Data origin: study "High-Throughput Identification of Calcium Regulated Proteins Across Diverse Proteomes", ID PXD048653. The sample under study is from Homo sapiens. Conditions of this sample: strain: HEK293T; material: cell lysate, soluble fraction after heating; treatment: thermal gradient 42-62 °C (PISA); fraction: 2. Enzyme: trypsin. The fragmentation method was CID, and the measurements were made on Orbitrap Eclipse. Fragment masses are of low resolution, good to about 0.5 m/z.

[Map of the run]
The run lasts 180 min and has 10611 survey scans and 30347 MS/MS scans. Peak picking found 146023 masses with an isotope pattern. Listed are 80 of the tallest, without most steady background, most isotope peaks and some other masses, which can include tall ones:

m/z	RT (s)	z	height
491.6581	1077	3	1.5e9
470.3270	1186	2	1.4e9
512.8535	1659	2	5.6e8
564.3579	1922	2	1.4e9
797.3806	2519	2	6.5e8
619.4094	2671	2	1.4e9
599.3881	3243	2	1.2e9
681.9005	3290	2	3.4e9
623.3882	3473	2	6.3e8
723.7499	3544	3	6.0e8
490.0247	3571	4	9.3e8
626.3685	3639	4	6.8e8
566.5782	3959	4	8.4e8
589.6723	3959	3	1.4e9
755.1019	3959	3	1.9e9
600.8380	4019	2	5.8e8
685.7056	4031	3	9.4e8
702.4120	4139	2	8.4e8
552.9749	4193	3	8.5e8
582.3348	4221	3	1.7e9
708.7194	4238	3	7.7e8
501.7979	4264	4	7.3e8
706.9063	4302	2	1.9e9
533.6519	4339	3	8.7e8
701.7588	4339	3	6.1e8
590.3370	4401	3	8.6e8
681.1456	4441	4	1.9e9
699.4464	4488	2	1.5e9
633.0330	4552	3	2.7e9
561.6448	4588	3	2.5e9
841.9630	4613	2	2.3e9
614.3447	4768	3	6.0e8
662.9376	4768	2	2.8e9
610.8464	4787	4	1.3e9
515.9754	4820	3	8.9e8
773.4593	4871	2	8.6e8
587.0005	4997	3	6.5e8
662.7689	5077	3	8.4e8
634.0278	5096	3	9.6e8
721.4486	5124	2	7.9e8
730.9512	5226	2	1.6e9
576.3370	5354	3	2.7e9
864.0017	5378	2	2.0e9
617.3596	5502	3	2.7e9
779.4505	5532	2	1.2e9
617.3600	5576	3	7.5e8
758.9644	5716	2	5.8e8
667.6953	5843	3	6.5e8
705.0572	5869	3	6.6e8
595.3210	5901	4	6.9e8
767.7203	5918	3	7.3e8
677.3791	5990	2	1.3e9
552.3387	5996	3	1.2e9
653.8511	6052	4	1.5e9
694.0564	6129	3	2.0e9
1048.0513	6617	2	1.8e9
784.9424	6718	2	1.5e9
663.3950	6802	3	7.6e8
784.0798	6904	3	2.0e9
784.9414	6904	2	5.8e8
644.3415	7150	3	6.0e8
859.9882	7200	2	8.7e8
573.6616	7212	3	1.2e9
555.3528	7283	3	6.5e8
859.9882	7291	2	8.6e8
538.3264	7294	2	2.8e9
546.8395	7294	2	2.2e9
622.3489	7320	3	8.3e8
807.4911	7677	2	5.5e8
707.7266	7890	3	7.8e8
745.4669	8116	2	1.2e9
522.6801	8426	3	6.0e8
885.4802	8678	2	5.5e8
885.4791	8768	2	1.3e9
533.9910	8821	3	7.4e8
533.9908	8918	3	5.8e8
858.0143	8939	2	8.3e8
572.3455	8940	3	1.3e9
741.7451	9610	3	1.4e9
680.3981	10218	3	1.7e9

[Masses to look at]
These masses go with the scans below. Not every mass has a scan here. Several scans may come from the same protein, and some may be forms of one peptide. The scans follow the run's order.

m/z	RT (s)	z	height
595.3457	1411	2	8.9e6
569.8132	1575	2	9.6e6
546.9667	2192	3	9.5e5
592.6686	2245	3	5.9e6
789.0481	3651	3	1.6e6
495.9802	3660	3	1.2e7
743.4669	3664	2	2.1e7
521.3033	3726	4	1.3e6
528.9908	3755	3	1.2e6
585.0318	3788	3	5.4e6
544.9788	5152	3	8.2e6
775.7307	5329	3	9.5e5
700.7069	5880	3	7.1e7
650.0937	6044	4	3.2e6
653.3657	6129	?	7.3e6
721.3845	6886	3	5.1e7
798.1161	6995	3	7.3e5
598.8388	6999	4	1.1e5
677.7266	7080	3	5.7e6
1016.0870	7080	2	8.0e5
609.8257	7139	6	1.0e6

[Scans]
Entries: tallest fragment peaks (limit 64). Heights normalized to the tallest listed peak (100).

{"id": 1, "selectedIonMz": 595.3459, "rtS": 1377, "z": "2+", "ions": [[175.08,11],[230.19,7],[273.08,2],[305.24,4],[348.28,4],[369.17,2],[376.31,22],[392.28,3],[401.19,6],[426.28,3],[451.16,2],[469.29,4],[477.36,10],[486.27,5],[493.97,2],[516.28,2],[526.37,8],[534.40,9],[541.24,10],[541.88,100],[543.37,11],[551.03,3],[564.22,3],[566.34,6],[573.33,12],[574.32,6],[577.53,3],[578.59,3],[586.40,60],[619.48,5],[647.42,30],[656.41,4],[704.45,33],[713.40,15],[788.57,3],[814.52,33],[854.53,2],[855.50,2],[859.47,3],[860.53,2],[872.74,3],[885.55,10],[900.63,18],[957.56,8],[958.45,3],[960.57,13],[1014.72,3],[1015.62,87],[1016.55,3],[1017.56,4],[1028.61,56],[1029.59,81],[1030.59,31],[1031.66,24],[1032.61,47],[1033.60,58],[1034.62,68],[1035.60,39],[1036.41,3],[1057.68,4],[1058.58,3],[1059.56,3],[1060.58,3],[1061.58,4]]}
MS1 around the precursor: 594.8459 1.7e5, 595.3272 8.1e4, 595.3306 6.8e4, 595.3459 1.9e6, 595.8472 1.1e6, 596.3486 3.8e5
Sequence: (+304.21)-ATGLGPVDR
Est. probability: 99%
Also possible: none
Ion assignments:
y1+: 175.08
y2-NH3+: 273.08
a1+: 348.28
b1+: 376.31
y4-NH3+: 469.29
b2+: 477.36
y4+: 486.27
b3-H2O+: 516.28
y5-NH3+: 526.37
b3+: 534.40
y5+: 543.37
precursor-H2O++: 586.40
a4+: 619.48
b4+: 647.42
y6+: 656.41
b5+: 704.45
y7+: 713.40
y8+: 814.52
b7+: 900.63
b8+: 1015.62
b8+ M+1: 1016.55

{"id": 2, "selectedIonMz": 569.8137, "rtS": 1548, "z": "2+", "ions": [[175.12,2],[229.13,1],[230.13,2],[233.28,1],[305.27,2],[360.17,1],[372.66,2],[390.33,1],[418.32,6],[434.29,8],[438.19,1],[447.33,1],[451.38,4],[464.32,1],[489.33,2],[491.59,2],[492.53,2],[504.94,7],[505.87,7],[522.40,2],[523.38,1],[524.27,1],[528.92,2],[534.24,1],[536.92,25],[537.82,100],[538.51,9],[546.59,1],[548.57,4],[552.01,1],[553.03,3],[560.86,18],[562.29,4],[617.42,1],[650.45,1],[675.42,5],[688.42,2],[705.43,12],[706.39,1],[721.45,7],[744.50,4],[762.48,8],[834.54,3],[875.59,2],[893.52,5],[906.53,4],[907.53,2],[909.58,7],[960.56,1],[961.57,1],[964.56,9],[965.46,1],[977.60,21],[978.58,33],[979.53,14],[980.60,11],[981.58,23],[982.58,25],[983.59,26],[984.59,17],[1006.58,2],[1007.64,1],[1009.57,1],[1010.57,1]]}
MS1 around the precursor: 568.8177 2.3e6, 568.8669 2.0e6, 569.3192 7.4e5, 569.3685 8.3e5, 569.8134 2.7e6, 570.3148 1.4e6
Sequence: (+304.21)-EGALSMAR
Est. probability: 90%
Also possible: none
Ion assignments:
b1+: 434.29
precursor-H2O++: 560.86
b3+: 562.29
b4+: 675.42
y7-NH3+: 688.42
y7+: 705.43
y7+ M+1: 706.39
b5-H2O+: 744.50
b5+: 762.48
b6+: 893.52
b7+: 964.56
b7+ M+1: 965.46

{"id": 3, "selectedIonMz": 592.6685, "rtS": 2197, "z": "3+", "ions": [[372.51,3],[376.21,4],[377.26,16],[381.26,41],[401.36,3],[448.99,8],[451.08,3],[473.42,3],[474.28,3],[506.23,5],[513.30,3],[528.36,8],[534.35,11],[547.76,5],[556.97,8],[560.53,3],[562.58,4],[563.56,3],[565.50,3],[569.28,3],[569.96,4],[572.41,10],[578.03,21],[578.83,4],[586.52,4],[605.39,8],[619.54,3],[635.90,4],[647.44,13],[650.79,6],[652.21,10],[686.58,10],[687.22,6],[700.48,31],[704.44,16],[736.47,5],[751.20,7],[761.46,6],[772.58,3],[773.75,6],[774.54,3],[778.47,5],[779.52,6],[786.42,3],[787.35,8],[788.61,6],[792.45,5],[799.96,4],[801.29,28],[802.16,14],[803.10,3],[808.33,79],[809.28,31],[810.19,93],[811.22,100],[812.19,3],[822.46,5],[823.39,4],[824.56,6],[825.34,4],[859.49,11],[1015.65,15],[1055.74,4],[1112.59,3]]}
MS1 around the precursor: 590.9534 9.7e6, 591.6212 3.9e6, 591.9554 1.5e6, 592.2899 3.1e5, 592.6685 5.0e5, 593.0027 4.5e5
Relative to scan 1, the neutral mass is about 586.31 Da heavier. Recurring here: scan 1's b1+, b3+, b4+, b5+ and b8+. Shifted by that mass: scan 1's y1+ to 761.46 (y6+ here).
Sequence: (+304.21)-ATGLGPVDRVETTR
Est. probability: 99%
Also possible: none
Ion assignments:
b1+: 376.21
y3+: 377.26
y6++: 381.26
b3+: 534.35
y10++: 565.50
y5+: 605.39
b10++: 635.90
b4+: 647.44
b11++: 700.48
b5+: 704.44
y6+: 761.46
b13++: 801.29
y7-NH3+: 859.49
b8+: 1015.65

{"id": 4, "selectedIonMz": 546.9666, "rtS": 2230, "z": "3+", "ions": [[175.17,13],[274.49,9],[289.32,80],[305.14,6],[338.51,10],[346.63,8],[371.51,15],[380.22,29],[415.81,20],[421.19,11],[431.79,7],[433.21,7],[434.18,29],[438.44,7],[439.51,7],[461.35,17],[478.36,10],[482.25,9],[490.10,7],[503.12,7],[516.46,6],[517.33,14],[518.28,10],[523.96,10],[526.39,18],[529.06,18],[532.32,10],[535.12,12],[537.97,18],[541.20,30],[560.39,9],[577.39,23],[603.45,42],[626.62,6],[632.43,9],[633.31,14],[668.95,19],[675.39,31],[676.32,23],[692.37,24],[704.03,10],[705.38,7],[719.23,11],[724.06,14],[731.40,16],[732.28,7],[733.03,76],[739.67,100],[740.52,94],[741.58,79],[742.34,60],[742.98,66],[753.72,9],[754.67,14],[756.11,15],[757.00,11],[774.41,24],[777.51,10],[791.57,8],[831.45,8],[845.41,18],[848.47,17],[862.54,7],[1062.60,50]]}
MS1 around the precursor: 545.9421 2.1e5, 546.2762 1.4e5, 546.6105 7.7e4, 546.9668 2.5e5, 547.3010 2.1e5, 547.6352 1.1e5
Sequence: (+304.21)-ENQTAVDVFRR
Est. probability: 99%
Also possible: none
Ion assignments:
y1+: 175.17
y4++: 289.32
y5++: 346.63
b5-H2O++: 415.81
y7++: 431.79
b1+: 434.18
y3+: 478.36
y8++: 482.25
precursor-H2O+++: 541.20
y4+: 577.39
y10++: 603.45
y5+: 692.37
b10-H2O++: 724.06
b10++: 733.03
y6-NH3+: 774.41
b4+: 777.51
y6+: 791.57
b5-NH3+: 831.45
b5+: 848.47
y7+: 862.54
b7+: 1062.60

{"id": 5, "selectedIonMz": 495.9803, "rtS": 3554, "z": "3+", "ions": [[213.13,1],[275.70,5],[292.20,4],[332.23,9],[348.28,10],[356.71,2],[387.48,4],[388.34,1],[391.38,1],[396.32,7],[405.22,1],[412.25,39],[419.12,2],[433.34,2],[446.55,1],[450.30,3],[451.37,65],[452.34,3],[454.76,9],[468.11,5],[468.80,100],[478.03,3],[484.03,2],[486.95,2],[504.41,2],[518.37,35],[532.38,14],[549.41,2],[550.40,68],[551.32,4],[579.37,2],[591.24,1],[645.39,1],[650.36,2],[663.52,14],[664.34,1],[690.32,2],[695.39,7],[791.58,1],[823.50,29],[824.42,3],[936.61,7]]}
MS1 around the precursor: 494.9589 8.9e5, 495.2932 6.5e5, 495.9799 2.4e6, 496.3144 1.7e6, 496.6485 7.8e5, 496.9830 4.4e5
Sequence: (+304.21)-QVYQIVK(+304.21)
Est. probability: 99%
Also possible: none
Ion assignments:
y2++: 275.70
y3++: 332.23
b3++: 348.28
y4++: 396.32
b4++: 412.25
y1+: 451.37
y1+ M+1: 452.34
b5++: 468.80
y5++: 478.03
a2+: 504.41
b6++: 518.37
b2+: 532.38
y2+: 550.40
y2+ M+1: 551.32
y3+: 663.52
y3+ M+1: 664.34
b3+: 695.39
y4+: 791.58
b4+: 823.50
b4+ M+1: 824.42
b5+: 936.61

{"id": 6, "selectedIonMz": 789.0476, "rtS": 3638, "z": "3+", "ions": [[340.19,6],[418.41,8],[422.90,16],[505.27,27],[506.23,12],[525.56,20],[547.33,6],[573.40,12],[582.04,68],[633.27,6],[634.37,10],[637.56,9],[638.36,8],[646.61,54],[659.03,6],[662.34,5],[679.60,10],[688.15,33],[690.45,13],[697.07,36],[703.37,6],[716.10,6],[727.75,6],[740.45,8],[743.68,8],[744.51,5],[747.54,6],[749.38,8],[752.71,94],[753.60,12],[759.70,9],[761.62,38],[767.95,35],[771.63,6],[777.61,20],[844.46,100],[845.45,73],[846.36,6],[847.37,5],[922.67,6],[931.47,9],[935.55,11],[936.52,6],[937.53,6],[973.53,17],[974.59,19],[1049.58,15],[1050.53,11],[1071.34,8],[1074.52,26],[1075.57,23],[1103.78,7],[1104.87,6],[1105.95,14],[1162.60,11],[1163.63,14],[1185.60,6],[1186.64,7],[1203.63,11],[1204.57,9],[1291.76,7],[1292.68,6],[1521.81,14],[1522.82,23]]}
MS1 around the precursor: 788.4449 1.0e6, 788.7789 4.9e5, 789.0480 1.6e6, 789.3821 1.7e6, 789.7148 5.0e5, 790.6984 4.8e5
Sequence: (+304.21)-IEDSGENLETEPLESQDR
Est. probability: 99%
Also possible: none
Ion assignments:
b1+: 418.41
y7++: 422.90
y4+: 505.27
y4+ M+1: 506.23
b2+: 547.33
b8++: 582.04
y5+: 634.37
b9-H2O++: 637.56
b9++: 646.61
y11++: 659.03
b3+: 662.34
b10-H2O++: 688.15
b10++: 697.07
y12++: 716.10
y6+: 747.54
b4+: 749.38
b11-H2O++: 752.71
b11++: 761.62
y7+: 844.46
b6+: 935.55
b6+ M+1: 936.52
y8+: 973.53
y17++ or b15++: 974.59
b7+: 1049.58
b7+ M+1: 1050.53
y9+: 1074.52
b8+: 1162.60
y10-H2O+: 1185.60
y10-NH3+: 1186.64
y10+: 1203.63
y10+ M+1: 1204.57
b9+: 1291.76
b9+ M+1: 1292.68
b11+: 1521.81

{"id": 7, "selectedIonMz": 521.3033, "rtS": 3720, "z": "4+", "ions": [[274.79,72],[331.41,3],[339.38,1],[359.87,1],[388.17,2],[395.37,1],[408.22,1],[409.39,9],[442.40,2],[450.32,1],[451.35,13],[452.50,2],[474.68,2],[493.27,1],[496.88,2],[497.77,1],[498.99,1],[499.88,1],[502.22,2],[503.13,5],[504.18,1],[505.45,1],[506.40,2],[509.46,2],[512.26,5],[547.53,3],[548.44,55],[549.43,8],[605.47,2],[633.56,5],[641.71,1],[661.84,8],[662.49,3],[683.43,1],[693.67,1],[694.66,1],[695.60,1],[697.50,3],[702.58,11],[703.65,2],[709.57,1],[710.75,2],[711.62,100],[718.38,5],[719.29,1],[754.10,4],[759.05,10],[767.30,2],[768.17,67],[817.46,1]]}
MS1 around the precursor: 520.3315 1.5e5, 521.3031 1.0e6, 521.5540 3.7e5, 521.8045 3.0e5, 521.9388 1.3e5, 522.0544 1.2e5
Sequence: DGK(+304.21)LVSESSDVLPK(+304.21)
Est. probability: 99%
Also possible: none
Ion assignments:
y2++: 274.79
y3++: 331.41
b5++: 409.39
y1+: 451.35
y1+ M+1: 452.50
y2+: 548.44
y2+ M+1: 549.43
b3+: 605.47
y9++: 633.56
b10++: 661.84
b11-H2O++: 702.58
b11++: 711.62
b4+: 718.38
b4+ M+1: 719.29
b12-H2O++: 759.05
b12++: 768.17

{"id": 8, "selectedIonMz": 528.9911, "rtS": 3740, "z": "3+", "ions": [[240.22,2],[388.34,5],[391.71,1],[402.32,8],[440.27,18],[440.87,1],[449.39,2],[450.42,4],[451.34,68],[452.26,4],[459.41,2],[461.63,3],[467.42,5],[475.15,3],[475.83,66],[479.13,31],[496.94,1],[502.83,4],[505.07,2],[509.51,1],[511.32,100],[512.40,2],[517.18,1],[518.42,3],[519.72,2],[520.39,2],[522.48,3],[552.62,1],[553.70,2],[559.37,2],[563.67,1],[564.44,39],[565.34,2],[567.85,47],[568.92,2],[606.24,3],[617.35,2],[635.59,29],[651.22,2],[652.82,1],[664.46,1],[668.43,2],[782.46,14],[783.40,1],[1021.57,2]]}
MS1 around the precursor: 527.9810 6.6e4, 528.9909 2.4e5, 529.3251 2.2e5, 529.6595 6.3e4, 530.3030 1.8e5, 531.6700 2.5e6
Sequence: (+304.21)-TVYNPAALK(+304.21)
Est. probability: 99%
Also possible: none
Ion assignments:
y5++: 402.32
b5++: 440.27
y6-H2O++: 450.42
y1+: 451.34
y1+ M+1: 452.26
b6++: 475.83
b7++: 511.32
y2+: 564.44
y2+ M+1: 565.34
b8++: 567.85
y3+: 635.59
b3+: 668.43
b4+: 782.46
b4+ M+1: 783.40
b7+: 1021.57

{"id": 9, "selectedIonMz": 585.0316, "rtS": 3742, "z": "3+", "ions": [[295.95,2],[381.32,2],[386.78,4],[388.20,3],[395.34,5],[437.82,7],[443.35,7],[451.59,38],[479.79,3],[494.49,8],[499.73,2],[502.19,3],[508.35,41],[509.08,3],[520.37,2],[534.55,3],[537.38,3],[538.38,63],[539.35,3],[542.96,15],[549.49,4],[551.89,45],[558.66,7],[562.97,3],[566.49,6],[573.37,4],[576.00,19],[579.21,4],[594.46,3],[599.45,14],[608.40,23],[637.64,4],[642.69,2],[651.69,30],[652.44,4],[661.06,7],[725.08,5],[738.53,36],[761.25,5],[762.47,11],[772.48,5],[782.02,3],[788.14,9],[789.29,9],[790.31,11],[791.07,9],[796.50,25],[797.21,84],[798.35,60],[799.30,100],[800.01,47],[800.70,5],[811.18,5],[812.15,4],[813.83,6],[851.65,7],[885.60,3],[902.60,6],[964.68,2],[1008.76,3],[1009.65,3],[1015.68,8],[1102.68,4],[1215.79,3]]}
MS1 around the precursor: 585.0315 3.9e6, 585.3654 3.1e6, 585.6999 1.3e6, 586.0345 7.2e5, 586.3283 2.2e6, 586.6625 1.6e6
Sequence: (+304.21)-REAQLLSLSK(+304.21)
Est. probability: 99%
Also possible: none
Ion assignments:
y1+ or b5++: 451.59
b6++: 508.35
y2-H2O+: 520.37
y2+: 538.38
y2+ M+1: 539.35
b7-H2O++: 542.96
b7++: 551.89
b8-H2O++: 599.45
b8++: 608.40
y3+ or b9++: 651.69
y4+: 738.53
b4-NH3+: 772.48
y5+: 851.65
b5+: 902.60
y6+: 964.68
b6+: 1015.68
b7+: 1102.68
b8+: 1215.79

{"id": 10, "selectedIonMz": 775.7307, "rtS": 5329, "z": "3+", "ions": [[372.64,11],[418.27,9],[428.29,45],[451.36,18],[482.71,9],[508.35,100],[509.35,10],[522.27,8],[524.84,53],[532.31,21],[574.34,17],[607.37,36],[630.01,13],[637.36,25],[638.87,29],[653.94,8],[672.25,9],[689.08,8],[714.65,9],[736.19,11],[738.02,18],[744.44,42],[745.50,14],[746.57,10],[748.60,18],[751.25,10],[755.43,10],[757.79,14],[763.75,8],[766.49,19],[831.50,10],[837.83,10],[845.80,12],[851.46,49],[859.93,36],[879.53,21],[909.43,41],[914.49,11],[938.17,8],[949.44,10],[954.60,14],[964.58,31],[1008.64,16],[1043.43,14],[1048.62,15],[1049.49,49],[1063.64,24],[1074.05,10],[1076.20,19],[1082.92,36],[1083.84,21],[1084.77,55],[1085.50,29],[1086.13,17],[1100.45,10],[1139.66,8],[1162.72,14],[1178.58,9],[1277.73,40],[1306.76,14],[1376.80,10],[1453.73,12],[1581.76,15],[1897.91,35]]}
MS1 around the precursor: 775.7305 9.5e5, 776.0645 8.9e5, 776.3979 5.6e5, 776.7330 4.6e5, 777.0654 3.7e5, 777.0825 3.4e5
Sequence: (+304.21)-LASC(+57.02)DIVVDVGGEYDPRR
Est. probability: 99%
Also possible: none
Ion assignments:
b1+ or y6++: 418.27
y3+: 428.29
y9++: 524.84
b7++: 532.31
b10++: 689.08
y13++: 738.02
b5+: 851.46
y8+: 949.44
y17++: 954.60
b6+: 964.58
y9+: 1048.62
b7+: 1063.64
b17++: 1076.20
b8+: 1162.72
b9+: 1277.73
b10+: 1376.80
b15+: 1897.91

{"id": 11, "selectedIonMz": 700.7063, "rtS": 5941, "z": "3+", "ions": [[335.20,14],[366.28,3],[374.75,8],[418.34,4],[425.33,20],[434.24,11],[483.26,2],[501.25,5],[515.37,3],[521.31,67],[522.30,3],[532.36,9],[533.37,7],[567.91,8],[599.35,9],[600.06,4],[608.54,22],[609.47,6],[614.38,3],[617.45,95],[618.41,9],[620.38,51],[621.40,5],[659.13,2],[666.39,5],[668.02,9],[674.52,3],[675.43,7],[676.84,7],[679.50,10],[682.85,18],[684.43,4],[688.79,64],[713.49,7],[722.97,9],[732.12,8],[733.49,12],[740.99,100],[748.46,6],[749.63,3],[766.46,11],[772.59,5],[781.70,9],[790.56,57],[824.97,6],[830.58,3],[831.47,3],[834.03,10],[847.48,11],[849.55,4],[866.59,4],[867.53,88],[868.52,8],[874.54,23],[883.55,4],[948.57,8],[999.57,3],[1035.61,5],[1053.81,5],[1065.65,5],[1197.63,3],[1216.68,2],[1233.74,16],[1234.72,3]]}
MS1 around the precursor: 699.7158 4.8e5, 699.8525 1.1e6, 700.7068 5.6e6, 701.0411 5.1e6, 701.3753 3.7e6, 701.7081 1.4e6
Sequence: (+304.21)-LNFSTPTSTNIVSVC(+57.02)R
Est. probability: 99%
Also possible: none
Ion assignments:
y2+: 335.20
b1+: 418.34
y3+: 434.24
b2-NH3+: 515.37
y4+: 521.31
y4+ M+1: 522.30
b2+: 532.36
b8-H2O++: 567.91
y11-H2O++: 608.54
y11++: 617.45
y5+: 620.38
y5+ M+1: 621.40
y12++: 668.02
b10-H2O++: 675.43
b3+: 679.50
b10++: 684.43
b11-H2O++: 732.12
y6+: 733.49
b11++: 740.99
b4-H2O+: 748.46
b4-H2O+ M+1: 749.63
b4+: 766.46
b12-H2O++: 781.70
b12++: 790.56
b13-H2O++: 824.97
b13++: 834.03
y7+: 847.48
b5-H2O+: 849.55
b5+: 867.53
b5+ M+1: 868.52
b14-H2O++: 874.54
b14++: 883.55
y8+: 948.57
y9+: 1035.61
b7+: 1065.65
y11-NH3+: 1216.68
y11+: 1233.74
y11+ M+1: 1234.72

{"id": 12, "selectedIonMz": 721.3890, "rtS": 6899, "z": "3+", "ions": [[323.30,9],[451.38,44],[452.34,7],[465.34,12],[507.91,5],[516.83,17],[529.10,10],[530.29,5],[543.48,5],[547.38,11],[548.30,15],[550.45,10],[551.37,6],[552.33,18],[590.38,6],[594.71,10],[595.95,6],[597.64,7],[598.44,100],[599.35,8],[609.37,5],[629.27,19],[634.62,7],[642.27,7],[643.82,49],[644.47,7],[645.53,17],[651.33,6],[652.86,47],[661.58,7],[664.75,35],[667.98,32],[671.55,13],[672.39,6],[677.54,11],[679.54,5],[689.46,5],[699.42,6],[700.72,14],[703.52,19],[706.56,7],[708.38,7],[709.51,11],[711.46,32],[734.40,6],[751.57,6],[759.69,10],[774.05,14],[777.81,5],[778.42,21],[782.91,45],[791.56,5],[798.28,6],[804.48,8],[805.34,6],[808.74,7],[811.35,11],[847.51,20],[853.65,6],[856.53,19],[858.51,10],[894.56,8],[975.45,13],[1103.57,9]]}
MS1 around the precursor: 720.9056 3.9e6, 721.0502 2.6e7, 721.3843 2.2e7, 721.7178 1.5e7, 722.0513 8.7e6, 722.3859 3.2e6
Sequence: (+304.21)-C(+57.02)PDGLQGANSFIFK(+304.21)
Est. probability: 99%
Also possible: none
Ion assignments:
y1+: 451.38
y1+ M+1: 452.34
b1+: 465.34
b7-H2O++: 507.91
b7++: 516.83
b8++: 552.33
y8++: 594.71
y2+: 598.44
y2+ M+1: 599.35
b9++: 609.37
b10-H2O++: 643.82
b10++: 652.86
y3+: 711.46
b4+: 734.40
b12-H2O++: 774.05
b12++: 782.91
b5+: 847.51
b13++: 856.53
y4+: 858.51
b6+: 975.45
b8+: 1103.57

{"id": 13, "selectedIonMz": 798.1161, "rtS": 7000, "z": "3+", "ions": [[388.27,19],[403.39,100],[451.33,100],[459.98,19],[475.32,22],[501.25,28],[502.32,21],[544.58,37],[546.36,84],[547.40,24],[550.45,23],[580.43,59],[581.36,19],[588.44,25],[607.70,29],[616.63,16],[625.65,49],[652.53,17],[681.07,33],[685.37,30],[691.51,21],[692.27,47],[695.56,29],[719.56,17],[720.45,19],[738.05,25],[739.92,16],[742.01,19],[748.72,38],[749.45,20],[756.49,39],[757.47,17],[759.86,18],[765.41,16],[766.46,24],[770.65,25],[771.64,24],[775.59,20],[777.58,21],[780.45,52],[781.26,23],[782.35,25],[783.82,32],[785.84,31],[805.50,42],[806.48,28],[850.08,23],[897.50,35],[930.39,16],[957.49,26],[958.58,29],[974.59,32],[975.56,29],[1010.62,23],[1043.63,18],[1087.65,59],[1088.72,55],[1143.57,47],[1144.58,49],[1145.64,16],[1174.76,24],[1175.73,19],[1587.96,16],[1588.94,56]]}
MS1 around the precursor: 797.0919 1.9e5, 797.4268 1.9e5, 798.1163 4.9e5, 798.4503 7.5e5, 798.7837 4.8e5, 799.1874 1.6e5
Sequence: (+304.21)-GIAPIW(+31.99)ISGENIPQEK(+304.21)
Est. probability: 90%
Also possible: none
Ion assignments:
y4++: 403.39
y1+: 451.33
y5++: 459.98
b2+: 475.32
b3+: 546.36
b3+ M+1: 547.40
y2+: 580.43
y2+ M+1: 581.36
b9++: 616.63
b10++: 681.07
b11++: 738.05
b5+: 756.49
b5+ M+1: 757.47
y4+: 805.50
y4+ M+1: 806.48
b6+: 974.59
b7+: 1087.65
y7-NH3+: 1144.58
y7-NH3+ M+1: 1145.64
b8+: 1174.76
b8+ M+1: 1175.73
b12+: 1587.96

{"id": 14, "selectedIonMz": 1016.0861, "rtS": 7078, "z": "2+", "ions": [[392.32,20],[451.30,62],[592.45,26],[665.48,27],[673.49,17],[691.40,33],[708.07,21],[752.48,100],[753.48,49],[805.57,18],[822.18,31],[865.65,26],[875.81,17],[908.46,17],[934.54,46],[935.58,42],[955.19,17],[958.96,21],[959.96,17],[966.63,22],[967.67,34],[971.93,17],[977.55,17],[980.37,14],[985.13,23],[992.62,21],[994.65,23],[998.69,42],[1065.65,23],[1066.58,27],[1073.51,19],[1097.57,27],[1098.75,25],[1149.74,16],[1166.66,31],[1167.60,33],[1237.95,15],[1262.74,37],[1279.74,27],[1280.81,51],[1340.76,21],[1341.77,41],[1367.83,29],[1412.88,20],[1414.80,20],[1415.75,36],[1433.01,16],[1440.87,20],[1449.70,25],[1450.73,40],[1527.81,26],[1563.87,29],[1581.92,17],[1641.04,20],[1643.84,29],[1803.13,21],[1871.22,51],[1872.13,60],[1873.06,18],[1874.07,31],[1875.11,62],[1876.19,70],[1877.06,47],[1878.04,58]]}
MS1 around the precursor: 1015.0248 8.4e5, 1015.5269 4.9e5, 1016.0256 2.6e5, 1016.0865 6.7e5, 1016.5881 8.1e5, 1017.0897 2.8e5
Sequence: (+304.21)-SLSVNEMTLSTLK(+304.21)
Est. probability: 99%
Also possible: none
Ion assignments:
b1+: 392.32
y1+: 451.30
b3+: 592.45
y3+: 665.48
b4-H2O+: 673.49
b4+: 691.40
y4+: 752.48
y4+ M+1: 753.48
b5+: 805.57
y5+: 865.65
b6+: 934.54
y6+: 966.63
b7+: 1065.65
y7+: 1097.57
b8+: 1166.66
b9+: 1279.74
y9+: 1340.76
b11-H2O+: 1449.70
b11-NH3+: 1450.73
b12-NH3+: 1563.87

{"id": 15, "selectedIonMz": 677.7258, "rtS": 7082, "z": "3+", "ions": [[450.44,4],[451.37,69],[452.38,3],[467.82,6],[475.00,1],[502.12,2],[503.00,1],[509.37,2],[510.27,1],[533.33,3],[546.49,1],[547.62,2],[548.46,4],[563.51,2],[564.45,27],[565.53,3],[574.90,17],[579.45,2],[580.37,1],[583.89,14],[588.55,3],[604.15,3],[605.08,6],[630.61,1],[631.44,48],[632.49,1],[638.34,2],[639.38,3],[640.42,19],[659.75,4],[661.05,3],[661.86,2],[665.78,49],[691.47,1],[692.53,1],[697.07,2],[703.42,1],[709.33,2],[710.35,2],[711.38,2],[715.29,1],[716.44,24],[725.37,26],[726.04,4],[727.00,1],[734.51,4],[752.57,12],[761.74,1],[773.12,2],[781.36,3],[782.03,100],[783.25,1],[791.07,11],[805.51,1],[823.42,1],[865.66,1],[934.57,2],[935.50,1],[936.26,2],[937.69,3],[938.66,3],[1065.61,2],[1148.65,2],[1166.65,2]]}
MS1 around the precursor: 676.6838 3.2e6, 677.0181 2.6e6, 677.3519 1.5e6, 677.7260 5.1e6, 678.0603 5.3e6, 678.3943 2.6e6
The same neutral mass as scan 14, in a different charge state and at about the same time. The peaks in common include scan 14's b6+, b7+, y1+, y3+ and y4+.
Sequence: (+304.21)-SLSVNEMTLSTLK(+304.21)
Est. probability: 99%
Also possible: none
Ion assignments:
y1+: 451.37
y1+ M+1: 452.38
b6++: 467.82
b7++: 533.33
y2+: 564.45
y2+ M+1: 565.53
b8-H2O++: 574.90
b8++: 583.89
b9-H2O++: 631.44
b9++: 640.42
y3+: 665.78
b11-H2O++: 725.37
y4+: 752.57
b12-H2O++: 782.03
b12++: 791.07
b6+: 934.57
b6+ M+1: 935.50
b7+: 1065.61

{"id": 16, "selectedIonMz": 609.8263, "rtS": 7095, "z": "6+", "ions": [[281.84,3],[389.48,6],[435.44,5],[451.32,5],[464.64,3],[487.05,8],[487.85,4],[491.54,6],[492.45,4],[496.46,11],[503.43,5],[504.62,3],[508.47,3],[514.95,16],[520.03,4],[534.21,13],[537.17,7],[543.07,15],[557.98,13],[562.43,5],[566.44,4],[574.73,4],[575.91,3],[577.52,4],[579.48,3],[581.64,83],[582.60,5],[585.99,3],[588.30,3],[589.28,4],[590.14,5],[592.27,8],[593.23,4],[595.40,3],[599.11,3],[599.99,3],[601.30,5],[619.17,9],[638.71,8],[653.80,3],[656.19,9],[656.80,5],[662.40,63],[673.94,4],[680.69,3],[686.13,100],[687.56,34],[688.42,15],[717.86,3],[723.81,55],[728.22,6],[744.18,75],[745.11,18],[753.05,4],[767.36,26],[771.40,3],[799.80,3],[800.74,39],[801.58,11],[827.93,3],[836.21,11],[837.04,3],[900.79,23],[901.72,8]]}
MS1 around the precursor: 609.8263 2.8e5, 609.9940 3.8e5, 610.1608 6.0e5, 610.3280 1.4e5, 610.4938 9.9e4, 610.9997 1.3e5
Sequence: (+304.21)-WVGGQHPC(+57.02)FIIAEIGQNHQGDLDVAK(+304.21)R
Est. probability: 95%
Also possible: none
Ion assignments:
b7++: 534.21
a2+: 562.43
y13+++: 581.64
y15+++: 662.40
y16+++: 686.13
b9++: 687.56
y17+++: 723.81
b10++: 744.18
b11++: 800.74
b12++: 836.21
b13++: 900.79

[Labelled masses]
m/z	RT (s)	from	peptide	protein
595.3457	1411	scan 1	(+304.21)-ATGLGPVDR	PFAS
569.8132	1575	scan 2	(+304.21)-EGALSMAR	MYG1
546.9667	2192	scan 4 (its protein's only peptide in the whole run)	(+304.21)-ENQTAVDVFRR	RHEB (rests on one peptide)
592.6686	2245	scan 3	(+304.21)-ATGLGPVDRVETTR	PFAS
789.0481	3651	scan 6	(+304.21)-IEDSGENLETEPLESQDR	RPP38
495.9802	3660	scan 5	(+304.21)-QVYQIVK(+304.21)	NANS
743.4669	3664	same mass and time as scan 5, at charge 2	(+304.21)-QVYQIVK(+304.21)	NANS
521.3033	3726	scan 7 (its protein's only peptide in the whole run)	DGK(+304.21)LVSESSDVLPK(+304.21)	KRT8 (or a close relative) (rests on one peptide)
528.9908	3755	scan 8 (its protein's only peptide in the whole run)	(+304.21)-TVYNPAALK(+304.21)	RBM26 (rests on one peptide)
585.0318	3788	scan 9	(+304.21)-REAQLLSLSK(+304.21)	TMF1
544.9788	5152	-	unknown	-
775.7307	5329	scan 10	(+304.21)-LASC(+57.02)DIVVDVGGEYDPRR	MYG1
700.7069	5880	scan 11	(+304.21)-LNFSTPTSTNIVSVC(+57.02)R	PFAS
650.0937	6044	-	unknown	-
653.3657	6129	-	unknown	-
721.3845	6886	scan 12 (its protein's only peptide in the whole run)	(+304.21)-C(+57.02)PDGLQGANSFIFK(+304.21)	ERBB4 (rests on one peptide)
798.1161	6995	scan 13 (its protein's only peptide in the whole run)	(+304.21)-GIAPIW(+31.99)ISGENIPQEK(+304.21)	PDCD2 (rests on one peptide)
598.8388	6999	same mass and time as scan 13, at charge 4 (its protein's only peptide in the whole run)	(+304.21)-GIAPIW(+31.99)ISGENIPQEK(+304.21)	PDCD2 (rests on one peptide)
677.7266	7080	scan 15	(+304.21)-SLSVNEMTLSTLK(+304.21)	DPYD
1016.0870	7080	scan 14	(+304.21)-SLSVNEMTLSTLK(+304.21)	DPYD
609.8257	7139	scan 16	(+304.21)-WVGGQHPC(+57.02)FIIAEIGQNHQGDLDVAK(+304.21)R	NANS

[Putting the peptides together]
- Scans 1, 3 and 11: 3 peptides of Phosphoribosylformylglycinamidine synthase (PFAS, O15067). These scans cover residues 94-123 of its 1338 residues.
- Scans 2 and 10: 2 peptides of MYG1 exonuclease (MYG1, Q9HB07). These scans cover residues 85-102 and 356-363 of its 376 residues.
- Scans 5 and 16: 2 peptides of N-acetylneuraminate-9-phosphate synthase (NANS, Q9NR45). These scans cover residues 12-38 and 167-173 of its 359 residues.